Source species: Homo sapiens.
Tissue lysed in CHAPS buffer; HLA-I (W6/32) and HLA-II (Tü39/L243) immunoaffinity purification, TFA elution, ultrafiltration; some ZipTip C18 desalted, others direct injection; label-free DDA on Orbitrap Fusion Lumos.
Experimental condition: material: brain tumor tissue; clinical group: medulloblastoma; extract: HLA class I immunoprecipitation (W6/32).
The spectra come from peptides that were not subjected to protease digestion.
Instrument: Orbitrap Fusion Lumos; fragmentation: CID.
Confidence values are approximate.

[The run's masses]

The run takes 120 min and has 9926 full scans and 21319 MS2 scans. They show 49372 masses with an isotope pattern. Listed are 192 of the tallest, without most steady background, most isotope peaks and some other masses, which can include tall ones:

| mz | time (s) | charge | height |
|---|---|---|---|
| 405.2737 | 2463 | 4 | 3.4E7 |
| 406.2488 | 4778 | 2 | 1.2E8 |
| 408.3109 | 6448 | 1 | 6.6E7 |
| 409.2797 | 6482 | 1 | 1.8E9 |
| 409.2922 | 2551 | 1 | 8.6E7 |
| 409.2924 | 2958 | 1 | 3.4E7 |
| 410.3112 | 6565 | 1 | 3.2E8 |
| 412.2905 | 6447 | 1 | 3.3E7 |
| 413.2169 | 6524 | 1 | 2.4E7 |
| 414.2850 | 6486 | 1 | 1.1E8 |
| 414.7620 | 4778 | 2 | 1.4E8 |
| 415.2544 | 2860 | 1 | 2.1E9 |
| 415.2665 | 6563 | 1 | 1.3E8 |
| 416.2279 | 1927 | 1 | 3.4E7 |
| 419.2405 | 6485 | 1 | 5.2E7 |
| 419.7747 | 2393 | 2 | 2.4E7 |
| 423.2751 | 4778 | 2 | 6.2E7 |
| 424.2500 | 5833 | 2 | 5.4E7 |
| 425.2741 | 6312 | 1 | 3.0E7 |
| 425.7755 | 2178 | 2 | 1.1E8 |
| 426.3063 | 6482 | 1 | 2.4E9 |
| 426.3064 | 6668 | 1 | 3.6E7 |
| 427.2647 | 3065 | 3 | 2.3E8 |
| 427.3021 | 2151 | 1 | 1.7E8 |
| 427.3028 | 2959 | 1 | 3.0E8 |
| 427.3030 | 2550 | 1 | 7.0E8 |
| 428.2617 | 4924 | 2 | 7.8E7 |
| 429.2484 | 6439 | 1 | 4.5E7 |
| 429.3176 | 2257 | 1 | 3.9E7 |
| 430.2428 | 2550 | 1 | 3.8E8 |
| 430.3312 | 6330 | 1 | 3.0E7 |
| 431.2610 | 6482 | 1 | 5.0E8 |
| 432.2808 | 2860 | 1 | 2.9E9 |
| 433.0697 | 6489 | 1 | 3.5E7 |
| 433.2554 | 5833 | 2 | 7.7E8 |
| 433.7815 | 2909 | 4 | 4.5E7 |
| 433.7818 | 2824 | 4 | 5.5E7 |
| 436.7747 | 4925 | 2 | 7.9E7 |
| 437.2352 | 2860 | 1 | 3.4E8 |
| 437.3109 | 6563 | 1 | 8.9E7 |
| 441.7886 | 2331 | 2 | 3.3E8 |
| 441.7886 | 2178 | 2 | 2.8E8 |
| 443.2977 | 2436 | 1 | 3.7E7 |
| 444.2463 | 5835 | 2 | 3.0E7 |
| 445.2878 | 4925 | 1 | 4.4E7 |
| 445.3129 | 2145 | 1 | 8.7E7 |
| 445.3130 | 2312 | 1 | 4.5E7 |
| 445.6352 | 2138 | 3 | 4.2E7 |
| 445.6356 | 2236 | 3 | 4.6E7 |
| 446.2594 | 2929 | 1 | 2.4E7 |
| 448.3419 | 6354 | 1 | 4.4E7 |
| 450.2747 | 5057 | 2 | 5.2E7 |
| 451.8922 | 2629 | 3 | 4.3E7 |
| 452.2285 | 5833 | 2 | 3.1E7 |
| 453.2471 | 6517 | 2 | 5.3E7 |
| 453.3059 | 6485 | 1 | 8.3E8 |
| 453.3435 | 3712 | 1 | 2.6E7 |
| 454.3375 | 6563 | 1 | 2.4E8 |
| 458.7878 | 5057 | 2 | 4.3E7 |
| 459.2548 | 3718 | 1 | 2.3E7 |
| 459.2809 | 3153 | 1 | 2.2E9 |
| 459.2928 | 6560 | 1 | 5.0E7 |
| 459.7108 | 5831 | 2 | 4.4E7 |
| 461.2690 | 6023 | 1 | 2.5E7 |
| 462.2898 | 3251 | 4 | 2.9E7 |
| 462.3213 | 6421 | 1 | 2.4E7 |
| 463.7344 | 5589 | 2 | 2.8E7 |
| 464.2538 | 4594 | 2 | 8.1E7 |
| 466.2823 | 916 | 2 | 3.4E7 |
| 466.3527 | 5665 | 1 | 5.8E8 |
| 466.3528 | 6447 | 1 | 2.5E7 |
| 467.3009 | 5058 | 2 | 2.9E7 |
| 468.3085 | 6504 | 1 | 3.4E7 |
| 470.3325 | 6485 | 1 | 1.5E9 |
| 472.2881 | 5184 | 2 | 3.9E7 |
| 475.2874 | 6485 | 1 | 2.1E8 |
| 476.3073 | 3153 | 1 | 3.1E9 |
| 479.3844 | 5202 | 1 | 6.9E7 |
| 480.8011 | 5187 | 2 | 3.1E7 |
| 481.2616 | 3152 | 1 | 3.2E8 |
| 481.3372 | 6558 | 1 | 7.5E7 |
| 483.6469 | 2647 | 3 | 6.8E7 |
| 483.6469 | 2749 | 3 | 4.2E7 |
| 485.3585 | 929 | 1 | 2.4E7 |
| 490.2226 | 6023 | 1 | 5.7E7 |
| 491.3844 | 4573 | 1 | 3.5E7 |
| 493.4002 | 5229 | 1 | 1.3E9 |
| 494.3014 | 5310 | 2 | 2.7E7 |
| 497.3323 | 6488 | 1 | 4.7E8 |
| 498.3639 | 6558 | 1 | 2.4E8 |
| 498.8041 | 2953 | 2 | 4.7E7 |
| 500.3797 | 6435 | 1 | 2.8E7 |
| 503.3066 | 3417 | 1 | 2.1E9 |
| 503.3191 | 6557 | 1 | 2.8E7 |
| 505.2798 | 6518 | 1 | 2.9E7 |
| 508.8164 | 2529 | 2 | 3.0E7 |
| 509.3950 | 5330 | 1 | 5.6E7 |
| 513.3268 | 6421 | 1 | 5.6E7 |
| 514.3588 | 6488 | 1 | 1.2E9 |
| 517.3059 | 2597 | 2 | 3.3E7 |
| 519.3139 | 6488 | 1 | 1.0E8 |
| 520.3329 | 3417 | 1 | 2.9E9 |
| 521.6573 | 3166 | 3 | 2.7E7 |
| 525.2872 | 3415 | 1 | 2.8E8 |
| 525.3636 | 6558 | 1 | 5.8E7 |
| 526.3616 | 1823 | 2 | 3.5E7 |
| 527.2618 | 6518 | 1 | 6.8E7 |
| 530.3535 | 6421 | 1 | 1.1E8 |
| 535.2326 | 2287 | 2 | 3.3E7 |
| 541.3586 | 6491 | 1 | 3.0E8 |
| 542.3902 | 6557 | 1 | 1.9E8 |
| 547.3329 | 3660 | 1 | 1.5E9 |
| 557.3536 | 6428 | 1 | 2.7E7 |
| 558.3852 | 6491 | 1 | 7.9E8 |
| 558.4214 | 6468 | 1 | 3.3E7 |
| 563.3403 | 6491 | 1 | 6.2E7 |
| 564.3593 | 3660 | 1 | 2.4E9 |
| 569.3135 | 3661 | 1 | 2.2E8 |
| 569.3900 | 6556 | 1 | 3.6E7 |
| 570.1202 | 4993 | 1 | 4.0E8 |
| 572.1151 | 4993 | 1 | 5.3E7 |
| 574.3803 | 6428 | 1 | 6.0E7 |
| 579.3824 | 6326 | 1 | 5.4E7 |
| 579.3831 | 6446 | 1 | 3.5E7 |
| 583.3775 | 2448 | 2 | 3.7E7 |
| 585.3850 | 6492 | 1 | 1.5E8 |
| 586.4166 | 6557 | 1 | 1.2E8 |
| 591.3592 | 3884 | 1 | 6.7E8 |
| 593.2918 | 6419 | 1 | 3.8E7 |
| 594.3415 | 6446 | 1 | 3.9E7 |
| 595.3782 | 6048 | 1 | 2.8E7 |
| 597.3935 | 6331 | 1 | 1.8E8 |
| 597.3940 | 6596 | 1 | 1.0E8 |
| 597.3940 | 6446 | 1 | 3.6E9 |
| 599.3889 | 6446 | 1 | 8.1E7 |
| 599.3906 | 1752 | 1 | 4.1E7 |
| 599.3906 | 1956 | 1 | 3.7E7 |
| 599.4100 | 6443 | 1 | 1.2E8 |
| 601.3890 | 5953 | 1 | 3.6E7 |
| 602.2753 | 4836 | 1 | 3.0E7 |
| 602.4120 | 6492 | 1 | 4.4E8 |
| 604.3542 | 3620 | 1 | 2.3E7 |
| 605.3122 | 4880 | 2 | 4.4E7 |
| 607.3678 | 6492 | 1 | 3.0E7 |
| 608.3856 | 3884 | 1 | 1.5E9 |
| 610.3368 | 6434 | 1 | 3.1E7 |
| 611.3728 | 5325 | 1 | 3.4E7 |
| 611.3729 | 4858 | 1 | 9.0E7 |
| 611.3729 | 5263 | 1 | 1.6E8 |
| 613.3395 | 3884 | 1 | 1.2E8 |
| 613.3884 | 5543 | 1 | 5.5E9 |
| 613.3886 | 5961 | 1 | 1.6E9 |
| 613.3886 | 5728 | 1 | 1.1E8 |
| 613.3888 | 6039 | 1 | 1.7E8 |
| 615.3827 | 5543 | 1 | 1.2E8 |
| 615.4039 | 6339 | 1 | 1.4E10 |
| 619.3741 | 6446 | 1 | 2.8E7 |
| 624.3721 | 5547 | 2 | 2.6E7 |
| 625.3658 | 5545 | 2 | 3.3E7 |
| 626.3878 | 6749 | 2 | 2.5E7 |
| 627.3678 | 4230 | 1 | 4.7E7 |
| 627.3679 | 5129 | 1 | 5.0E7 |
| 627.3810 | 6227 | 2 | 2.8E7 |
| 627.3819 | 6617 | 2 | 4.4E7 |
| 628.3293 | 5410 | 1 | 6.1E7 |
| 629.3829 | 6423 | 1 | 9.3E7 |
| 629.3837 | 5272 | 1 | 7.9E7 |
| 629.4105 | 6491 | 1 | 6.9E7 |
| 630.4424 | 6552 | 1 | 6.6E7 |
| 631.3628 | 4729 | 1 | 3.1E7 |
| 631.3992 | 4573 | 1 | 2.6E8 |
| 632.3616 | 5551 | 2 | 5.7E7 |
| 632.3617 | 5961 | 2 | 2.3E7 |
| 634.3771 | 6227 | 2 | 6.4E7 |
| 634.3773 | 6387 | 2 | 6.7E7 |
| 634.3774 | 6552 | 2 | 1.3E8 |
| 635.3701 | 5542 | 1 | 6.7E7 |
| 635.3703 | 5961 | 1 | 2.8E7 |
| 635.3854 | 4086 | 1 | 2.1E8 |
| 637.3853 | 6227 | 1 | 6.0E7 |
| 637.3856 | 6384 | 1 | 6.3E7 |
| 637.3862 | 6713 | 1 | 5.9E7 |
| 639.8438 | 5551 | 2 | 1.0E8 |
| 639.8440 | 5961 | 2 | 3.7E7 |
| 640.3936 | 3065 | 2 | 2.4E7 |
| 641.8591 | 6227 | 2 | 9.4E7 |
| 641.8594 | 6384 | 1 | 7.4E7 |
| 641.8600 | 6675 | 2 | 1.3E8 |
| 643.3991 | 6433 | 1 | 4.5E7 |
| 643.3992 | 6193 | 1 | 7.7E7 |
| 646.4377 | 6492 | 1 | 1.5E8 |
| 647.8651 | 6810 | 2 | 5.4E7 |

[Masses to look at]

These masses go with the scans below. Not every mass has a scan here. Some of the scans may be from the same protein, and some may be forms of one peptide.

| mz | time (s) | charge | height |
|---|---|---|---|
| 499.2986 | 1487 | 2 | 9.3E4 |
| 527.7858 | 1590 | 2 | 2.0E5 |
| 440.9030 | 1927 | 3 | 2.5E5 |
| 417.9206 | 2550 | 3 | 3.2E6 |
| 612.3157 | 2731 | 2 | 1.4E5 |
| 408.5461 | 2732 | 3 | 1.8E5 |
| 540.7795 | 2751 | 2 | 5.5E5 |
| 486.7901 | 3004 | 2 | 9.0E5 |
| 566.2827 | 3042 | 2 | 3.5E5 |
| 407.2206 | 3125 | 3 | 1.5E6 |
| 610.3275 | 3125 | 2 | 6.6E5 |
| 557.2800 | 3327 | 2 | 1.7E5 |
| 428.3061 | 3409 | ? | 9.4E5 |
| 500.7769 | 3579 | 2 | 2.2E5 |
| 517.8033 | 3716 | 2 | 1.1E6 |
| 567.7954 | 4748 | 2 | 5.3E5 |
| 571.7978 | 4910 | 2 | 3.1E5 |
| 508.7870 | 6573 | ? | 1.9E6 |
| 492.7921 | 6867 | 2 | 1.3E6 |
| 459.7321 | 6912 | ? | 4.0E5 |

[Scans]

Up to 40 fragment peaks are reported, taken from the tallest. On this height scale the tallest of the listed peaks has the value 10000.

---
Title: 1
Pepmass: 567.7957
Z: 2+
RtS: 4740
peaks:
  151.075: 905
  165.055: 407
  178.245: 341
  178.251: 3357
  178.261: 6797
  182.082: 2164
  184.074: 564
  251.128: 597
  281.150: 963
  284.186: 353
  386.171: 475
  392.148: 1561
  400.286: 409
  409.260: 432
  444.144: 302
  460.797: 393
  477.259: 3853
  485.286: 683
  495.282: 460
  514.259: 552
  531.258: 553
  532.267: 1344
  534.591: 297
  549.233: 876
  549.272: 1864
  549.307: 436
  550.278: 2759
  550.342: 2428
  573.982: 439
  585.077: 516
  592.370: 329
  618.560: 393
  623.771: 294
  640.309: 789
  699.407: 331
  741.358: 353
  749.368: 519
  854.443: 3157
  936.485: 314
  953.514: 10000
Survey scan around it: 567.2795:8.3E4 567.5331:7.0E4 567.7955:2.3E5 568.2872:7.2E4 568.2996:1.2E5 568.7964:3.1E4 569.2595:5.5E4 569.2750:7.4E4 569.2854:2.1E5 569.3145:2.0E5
Likeliest peptide: PIWNETLVY [0.99]
Labelled peaks: [(182.08, "y_1"), (281.15, "y_2"), (495.28, "y_4"), (640.31, "b_5"), (741.36, "b_6"), (854.44, "b_7"), (953.51, "b_8"), (936.49, "b_8-NH3")]

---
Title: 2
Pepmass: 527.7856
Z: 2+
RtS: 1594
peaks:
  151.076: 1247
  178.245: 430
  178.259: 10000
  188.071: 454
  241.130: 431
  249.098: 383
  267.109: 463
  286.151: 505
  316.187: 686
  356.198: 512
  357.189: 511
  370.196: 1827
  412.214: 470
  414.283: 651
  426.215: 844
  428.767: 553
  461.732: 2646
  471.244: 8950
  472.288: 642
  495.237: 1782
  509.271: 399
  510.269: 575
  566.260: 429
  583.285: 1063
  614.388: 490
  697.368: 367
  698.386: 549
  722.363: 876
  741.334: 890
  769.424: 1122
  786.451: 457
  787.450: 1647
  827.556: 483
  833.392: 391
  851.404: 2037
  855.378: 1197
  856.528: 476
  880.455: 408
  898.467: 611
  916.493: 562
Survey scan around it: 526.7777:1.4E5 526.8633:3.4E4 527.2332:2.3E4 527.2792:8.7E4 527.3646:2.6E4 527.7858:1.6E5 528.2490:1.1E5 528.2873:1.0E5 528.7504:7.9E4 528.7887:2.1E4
Likeliest peptide: REAPERPSL [0.99]
Labelled peaks: [(316.19, "y_3"), (472.29, "y_4"), (698.39, "y_6"), (769.42, "y_7"), (898.47, "y_8"), (286.15, "b_2"), (357.19, "b_3"), (583.29, "b_5"), (370.20, "b_6++"), (880.46, "y_8-H2O"), (566.26, "b_5-NH3"), (722.36, "b_6-NH3")]

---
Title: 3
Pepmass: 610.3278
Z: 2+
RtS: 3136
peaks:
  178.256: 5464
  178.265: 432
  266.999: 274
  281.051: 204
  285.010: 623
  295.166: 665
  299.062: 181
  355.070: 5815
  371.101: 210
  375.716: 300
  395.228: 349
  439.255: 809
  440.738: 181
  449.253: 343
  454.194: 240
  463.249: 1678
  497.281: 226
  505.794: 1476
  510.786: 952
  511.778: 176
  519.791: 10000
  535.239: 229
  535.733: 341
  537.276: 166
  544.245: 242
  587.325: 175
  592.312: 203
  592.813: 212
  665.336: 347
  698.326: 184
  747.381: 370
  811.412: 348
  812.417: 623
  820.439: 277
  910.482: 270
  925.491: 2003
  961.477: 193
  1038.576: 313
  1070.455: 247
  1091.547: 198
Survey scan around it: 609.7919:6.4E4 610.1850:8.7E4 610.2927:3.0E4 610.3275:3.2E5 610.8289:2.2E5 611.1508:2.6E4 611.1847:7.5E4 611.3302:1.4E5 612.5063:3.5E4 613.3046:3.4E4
Likeliest peptide: KVGDHQFLLY [0.99]
Labelled peaks: [(295.17, "y_2"), (820.44, "y_6"), (1091.55, "y_9"), (537.28, "b_5"), (665.34, "b_6"), (925.49, "b_8"), (463.25, "b_8++"), (1038.58, "b_9"), (519.79, "b_9++"), (510.79, "b_9-H2O++")]

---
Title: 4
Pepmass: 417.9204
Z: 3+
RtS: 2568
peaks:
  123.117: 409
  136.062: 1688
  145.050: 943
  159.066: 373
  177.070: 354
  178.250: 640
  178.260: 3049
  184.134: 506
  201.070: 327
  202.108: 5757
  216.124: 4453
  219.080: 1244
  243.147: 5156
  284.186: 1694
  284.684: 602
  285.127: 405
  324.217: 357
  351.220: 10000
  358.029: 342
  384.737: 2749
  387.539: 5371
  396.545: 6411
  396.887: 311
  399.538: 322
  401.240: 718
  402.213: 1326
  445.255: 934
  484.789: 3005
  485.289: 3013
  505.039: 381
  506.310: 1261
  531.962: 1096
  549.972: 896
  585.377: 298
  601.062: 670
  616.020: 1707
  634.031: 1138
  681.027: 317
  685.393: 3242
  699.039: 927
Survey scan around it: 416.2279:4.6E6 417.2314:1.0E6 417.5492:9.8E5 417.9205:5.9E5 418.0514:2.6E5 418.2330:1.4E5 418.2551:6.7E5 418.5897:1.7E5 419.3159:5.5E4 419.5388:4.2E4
Likeliest peptide: unassigned

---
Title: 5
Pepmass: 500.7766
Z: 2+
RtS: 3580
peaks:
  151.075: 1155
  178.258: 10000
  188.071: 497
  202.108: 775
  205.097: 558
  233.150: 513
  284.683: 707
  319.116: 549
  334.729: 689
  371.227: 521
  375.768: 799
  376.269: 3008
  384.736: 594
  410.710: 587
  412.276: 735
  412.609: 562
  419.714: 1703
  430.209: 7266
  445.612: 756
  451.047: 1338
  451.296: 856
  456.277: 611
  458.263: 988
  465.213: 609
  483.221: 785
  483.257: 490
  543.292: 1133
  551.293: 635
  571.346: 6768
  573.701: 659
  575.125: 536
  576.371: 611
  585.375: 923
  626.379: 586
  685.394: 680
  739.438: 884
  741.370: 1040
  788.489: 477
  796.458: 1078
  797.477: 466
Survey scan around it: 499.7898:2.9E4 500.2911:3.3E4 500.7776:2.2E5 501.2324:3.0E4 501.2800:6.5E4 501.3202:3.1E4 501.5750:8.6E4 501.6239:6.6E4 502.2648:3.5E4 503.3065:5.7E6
Likeliest peptide: KSELLPAGW [0.99]
Labelled peaks: [(205.10, "y_1"), (430.21, "y_4"), (543.29, "y_5"), (458.26, "b_4"), (571.35, "b_5"), (739.44, "b_7"), (796.46, "b_8")]

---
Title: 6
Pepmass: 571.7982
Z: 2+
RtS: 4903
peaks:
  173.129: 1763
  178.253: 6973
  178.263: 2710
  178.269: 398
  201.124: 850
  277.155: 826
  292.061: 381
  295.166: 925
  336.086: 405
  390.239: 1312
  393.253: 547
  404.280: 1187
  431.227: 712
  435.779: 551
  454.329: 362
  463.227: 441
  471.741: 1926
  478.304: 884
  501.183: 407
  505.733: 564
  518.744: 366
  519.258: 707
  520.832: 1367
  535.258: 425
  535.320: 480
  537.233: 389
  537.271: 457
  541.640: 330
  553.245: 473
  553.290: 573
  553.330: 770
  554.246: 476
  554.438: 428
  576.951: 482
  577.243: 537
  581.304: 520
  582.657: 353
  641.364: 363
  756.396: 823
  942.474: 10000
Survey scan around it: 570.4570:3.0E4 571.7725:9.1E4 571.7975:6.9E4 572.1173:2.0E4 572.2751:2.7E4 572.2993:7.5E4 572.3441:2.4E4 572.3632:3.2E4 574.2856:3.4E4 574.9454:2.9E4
Likeliest peptide: SIWDYFIAK [0.99]
Labelled peaks: [(478.30, "y_4"), (641.36, "y_5"), (756.40, "y_6"), (942.47, "y_7"), (471.74, "y_7++"), (201.12, "b_2"), (463.23, "y_7-NH3++"), (173.13, "a_2")]

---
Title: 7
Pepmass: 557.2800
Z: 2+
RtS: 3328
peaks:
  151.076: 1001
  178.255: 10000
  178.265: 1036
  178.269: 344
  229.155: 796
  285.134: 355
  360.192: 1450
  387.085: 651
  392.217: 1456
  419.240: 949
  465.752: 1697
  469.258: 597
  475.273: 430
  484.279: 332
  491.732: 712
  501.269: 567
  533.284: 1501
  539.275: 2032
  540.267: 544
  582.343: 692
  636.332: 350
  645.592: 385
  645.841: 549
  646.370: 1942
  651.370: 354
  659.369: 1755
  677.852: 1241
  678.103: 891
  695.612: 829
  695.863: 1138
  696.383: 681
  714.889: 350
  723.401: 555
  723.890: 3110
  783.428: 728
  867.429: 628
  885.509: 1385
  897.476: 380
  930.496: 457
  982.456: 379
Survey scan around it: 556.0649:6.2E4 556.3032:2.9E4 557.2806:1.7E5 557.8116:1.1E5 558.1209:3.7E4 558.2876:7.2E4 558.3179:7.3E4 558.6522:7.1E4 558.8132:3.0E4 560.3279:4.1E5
Likeliest peptide: SEM(ox)VKLYDL [0.90]
Labelled peaks: [(651.37, "y_5"), (897.48, "y_7"), (867.43, "b_7"), (982.46, "b_8"), (491.73, "b_8++")]

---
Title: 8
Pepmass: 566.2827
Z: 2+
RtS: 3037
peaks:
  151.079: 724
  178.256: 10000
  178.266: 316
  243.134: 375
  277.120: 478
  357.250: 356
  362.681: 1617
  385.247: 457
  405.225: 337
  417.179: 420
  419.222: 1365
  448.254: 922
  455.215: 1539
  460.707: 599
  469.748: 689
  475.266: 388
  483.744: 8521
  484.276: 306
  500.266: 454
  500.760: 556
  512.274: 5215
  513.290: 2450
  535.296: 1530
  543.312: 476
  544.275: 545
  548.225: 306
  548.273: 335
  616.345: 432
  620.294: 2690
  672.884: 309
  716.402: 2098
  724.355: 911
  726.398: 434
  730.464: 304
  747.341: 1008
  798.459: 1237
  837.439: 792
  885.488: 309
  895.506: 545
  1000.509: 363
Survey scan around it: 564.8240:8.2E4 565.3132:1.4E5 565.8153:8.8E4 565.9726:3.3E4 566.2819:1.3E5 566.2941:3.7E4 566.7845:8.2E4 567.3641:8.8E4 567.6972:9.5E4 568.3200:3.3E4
Likeliest peptide: RAFHPDLEF [0.99]
Labelled peaks: [(620.29, "y_5"), (512.27, "b_4"), (724.36, "b_6"), (362.68, "b_6++"), (837.44, "b_7"), (419.22, "b_7++"), (483.74, "b_8++"), (277.12, "y_2-H2O"), (484.28, "a_4"), (243.13, "internal-LE"), (455.22, "internal-PDLE")]

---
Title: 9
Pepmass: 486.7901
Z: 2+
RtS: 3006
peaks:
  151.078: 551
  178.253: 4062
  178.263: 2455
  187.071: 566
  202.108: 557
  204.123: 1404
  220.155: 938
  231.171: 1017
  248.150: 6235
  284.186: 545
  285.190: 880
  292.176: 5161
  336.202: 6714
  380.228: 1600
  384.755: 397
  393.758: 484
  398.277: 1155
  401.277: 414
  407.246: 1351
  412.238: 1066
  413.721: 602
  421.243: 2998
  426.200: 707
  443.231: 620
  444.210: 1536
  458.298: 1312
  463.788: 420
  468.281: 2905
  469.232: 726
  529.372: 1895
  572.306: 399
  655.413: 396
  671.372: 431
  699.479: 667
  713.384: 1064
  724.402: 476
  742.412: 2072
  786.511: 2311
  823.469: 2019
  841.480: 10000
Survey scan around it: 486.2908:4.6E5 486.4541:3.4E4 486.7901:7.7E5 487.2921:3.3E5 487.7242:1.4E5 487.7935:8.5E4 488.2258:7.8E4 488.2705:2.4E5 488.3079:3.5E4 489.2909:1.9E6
Likeliest peptide: GESGIKVAVL [0.99]
Labelled peaks: [(231.17, "y_2"), (401.28, "y_4"), (529.37, "y_5"), (699.48, "y_7"), (786.51, "y_8"), (393.76, "y_8++"), (187.07, "b_2"), (444.21, "b_5"), (572.31, "b_6"), (671.37, "b_7"), (742.41, "b_8"), (841.48, "b_9"), (421.24, "b_9++"), (384.76, "y_8-H2O++"), (426.20, "b_5-H2O"), (724.40, "b_8-H2O"), (823.47, "b_9-H2O"), (412.24, "b_9-H2O++"), (398.28, "internal-GIKV")]

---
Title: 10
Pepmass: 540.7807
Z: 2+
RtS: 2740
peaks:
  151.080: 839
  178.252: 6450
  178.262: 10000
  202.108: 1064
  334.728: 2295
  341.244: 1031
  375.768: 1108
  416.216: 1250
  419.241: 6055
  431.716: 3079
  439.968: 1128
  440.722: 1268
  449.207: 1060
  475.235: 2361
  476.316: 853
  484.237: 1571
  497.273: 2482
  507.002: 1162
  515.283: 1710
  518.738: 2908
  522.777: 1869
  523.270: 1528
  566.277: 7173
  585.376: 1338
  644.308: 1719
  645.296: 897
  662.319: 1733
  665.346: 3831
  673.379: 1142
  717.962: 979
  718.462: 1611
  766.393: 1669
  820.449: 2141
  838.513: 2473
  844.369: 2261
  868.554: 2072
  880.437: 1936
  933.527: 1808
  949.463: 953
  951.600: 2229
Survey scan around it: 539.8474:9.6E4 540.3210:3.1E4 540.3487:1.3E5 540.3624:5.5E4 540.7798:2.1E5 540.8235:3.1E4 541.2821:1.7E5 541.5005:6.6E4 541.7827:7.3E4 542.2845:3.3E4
Likeliest peptide: LSNTVM(ox)PRF [0.99]
Labelled peaks: [(419.24, "y_3"), (566.28, "y_4"), (665.35, "y_5"), (766.39, "y_6"), (880.44, "y_7"), (440.72, "y_7++"), (484.24, "y_8++"), (416.22, "b_4"), (515.28, "b_5"), (662.32, "b_6"), (431.72, "y_7-H2O++"), (949.46, "y_8-H2O"), (475.24, "y_8-H2O++"), (497.27, "b_5-H2O"), (644.31, "b_6-H2O"), (645.30, "b_6-NH3")]

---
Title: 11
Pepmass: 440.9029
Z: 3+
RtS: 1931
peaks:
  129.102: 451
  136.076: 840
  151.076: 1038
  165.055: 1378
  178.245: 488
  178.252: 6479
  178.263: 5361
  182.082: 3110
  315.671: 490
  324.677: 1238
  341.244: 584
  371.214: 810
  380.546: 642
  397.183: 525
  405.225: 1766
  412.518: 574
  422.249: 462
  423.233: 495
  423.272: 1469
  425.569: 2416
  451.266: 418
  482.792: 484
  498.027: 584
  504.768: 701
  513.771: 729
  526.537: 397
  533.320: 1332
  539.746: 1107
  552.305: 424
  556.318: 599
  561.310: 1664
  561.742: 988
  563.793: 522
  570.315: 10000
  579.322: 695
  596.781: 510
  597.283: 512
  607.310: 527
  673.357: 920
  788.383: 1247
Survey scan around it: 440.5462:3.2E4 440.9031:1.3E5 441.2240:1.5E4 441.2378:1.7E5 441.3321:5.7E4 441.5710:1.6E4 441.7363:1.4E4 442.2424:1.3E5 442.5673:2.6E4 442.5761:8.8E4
Likeliest peptide: RTFKDSKYLY [0.99]
Labelled peaks: [(182.08, "y_1"), (673.36, "y_5"), (788.38, "y_6"), (405.23, "b_3"), (533.32, "b_4"), (324.68, "b_5++"), (513.77, "b_8++"), (570.32, "b_9++"), (315.67, "b_5-H2O++"), (423.23, "b_7-H2O++"), (504.77, "b_8-H2O++"), (561.31, "b_9-H2O++"), (136.08, "Y immonium")]

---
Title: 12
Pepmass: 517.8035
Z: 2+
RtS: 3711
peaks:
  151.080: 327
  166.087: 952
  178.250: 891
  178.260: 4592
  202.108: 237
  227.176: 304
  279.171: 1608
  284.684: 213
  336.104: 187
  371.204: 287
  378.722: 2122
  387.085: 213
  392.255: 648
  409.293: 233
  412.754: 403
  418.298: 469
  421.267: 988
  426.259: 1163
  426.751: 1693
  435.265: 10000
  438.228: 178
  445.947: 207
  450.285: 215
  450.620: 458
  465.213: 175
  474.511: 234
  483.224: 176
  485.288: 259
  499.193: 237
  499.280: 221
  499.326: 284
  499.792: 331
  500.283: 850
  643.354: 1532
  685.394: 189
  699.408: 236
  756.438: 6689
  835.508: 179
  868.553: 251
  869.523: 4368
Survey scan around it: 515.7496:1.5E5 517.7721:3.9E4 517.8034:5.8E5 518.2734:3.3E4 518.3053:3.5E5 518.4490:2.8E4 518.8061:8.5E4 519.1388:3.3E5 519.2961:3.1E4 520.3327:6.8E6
Likeliest peptide: RSVNSVLLF [0.90]
Labelled peaks: [(166.09, "y_1"), (279.17, "y_2"), (392.26, "y_3"), (643.35, "b_6"), (756.44, "b_7"), (378.72, "b_7++"), (869.52, "b_8"), (435.27, "b_8++"), (426.26, "b_8-H2O++"), (426.75, "b_8-NH3++"), (227.18, "internal-LL")]

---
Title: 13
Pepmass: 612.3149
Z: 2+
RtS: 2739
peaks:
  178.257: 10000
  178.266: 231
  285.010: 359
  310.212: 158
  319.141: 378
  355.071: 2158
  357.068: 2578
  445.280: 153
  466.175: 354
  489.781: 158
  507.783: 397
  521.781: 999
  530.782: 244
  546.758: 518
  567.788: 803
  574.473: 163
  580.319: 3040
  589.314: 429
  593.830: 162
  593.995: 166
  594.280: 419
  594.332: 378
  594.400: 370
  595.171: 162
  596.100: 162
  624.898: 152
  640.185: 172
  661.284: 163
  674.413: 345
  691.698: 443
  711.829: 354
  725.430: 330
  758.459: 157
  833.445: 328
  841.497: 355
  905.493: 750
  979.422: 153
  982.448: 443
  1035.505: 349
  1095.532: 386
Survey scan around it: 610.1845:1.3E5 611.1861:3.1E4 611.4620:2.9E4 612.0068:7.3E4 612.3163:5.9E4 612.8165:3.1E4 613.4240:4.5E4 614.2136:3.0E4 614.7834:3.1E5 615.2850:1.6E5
Likeliest peptide: KLFQQIM(ox)HY [0.90]
Labelled peaks: [(319.14, "y_2"), (466.18, "y_3"), (982.45, "y_7"), (1095.53, "y_8"), (758.46, "b_6"), (905.49, "b_7"), (521.78, "b_8++"), (841.50, "b_7-CH4SO"), (580.32, "p-CH4SO++")]

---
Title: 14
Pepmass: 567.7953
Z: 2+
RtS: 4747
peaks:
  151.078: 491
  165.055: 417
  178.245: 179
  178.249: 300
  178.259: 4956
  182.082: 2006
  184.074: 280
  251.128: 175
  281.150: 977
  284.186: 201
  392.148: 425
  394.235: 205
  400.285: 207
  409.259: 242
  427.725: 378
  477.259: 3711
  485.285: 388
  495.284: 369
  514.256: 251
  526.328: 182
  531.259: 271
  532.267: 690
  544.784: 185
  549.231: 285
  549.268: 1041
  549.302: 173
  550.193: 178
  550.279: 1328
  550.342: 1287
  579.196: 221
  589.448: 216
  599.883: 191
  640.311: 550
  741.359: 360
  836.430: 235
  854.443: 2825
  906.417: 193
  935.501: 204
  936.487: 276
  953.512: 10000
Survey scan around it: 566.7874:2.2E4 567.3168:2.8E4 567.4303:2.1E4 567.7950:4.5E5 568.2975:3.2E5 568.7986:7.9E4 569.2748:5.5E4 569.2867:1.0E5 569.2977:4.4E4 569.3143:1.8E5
Same precursor as scan 1 and at about the same time. Recurring here: scan 1's b_5, b_6, b_7, b_8, y_1, y_2 and y_4.
Likeliest peptide: PIWNETLVY [0.99]
Labelled peaks: [(182.08, "y_1"), (281.15, "y_2"), (394.24, "y_3"), (495.28, "y_4"), (640.31, "b_5"), (741.36, "b_6"), (854.44, "b_7"), (953.51, "b_8"), (836.43, "b_7-H2O"), (935.50, "b_8-H2O"), (936.49, "b_8-NH3")]

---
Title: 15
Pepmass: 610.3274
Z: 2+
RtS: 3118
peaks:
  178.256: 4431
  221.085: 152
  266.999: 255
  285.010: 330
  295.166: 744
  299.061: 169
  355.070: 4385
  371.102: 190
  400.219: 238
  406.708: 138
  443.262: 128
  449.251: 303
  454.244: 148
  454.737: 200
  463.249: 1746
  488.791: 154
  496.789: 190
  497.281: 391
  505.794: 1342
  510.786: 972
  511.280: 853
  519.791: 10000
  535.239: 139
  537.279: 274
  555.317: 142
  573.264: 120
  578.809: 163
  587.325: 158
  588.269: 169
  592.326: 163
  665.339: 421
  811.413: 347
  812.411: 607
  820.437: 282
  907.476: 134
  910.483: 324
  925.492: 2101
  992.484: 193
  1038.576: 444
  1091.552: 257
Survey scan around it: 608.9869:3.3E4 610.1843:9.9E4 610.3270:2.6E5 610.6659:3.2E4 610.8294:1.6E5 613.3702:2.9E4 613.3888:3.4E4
Same precursor as scan 3 and at about the same time. Recurring here: scan 3's b_6, b_8, b_8++, b_9, b_9++, y_2, y_6 and y_9.
Likeliest peptide: KVGDHQFLLY [0.99]
Labelled peaks: [(295.17, "y_2"), (555.32, "y_4"), (820.44, "y_6"), (992.48, "y_8"), (1091.55, "y_9"), (400.22, "b_4"), (537.28, "b_5"), (665.34, "b_6"), (812.41, "b_7"), (406.71, "b_7++"), (925.49, "b_8"), (463.25, "b_8++"), (1038.58, "b_9"), (519.79, "b_9++"), (907.48, "b_8-H2O"), (454.24, "b_8-H2O++"), (454.74, "b_8-NH3++"), (510.79, "b_9-H2O++"), (511.28, "b_9-NH3++")]

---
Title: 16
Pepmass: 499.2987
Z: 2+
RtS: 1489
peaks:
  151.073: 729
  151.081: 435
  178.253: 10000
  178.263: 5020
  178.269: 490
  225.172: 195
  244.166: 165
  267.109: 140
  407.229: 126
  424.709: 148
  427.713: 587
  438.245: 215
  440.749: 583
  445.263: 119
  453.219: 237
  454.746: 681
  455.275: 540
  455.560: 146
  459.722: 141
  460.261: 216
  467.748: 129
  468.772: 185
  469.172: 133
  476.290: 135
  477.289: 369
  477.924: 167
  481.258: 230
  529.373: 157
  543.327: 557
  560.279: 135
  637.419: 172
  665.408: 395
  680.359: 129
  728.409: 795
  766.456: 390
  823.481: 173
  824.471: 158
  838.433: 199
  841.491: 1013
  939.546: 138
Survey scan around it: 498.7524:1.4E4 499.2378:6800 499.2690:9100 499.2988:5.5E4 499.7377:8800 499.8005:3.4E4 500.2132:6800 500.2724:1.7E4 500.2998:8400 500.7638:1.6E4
Likeliest peptide: RLGQPLTGR [0.99]
Labelled peaks: [(543.33, "y_5"), (728.41, "y_7"), (841.49, "y_8"), (455.28, "b_4"), (665.41, "b_6"), (766.46, "b_7"), (823.48, "b_8"), (824.47, "y_8-NH3"), (438.25, "b_4-NH3"), (637.42, "a_6")]

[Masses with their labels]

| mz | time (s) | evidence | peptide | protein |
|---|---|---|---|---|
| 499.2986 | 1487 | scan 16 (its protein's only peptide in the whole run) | RLGQPLTGR | PTCD3 (rests on one peptide) |
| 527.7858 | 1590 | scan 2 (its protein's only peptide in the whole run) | REAPERPSL | NSMCE4A (rests on one peptide) |
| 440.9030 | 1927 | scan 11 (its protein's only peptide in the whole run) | RTFKDSKYLY | PRKG1 (rests on one peptide) |
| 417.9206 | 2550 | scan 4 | unknown | - |
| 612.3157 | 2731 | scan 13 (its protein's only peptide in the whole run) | KLFQQIM(ox)HY | VPS11 (rests on one peptide) |
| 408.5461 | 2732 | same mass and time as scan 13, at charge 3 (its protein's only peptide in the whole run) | KLFQQIM(ox)HY | VPS11 (rests on one peptide) |
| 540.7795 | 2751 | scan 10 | LSNTVM(ox)PRF | CTNNA1 |
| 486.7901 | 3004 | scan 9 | GESGIKVAVL | WDR82 |
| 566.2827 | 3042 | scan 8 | RAFHPDLEF | FADS2 |
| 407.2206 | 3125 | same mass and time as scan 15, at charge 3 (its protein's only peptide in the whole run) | KVGDHQFLLY | KIAA2013 (rests on one peptide) |
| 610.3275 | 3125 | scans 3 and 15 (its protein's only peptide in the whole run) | KVGDHQFLLY | KIAA2013 (rests on one peptide) |
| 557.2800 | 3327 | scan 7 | SEM(ox)VKLYDL | WDR82 |
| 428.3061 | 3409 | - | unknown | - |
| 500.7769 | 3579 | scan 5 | KSELLPAGW | PSMF1 |
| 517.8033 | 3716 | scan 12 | RSVNSVLLF | HNRNPL |
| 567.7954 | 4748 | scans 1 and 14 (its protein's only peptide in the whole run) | PIWNETLVY | RPH3A (rests on one peptide) |
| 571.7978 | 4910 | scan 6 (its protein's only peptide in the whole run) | SIWDYFIAK | DMXL1 (rests on one peptide) |
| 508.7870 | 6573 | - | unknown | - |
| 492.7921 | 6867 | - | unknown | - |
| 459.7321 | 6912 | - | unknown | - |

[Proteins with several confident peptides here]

- Scans 7 and 9: 2 peptides of WD repeat-containing protein 82 (WDR82, Q6UXN9). These scans cover residues 168-176 and 268-277 of its 313 residues.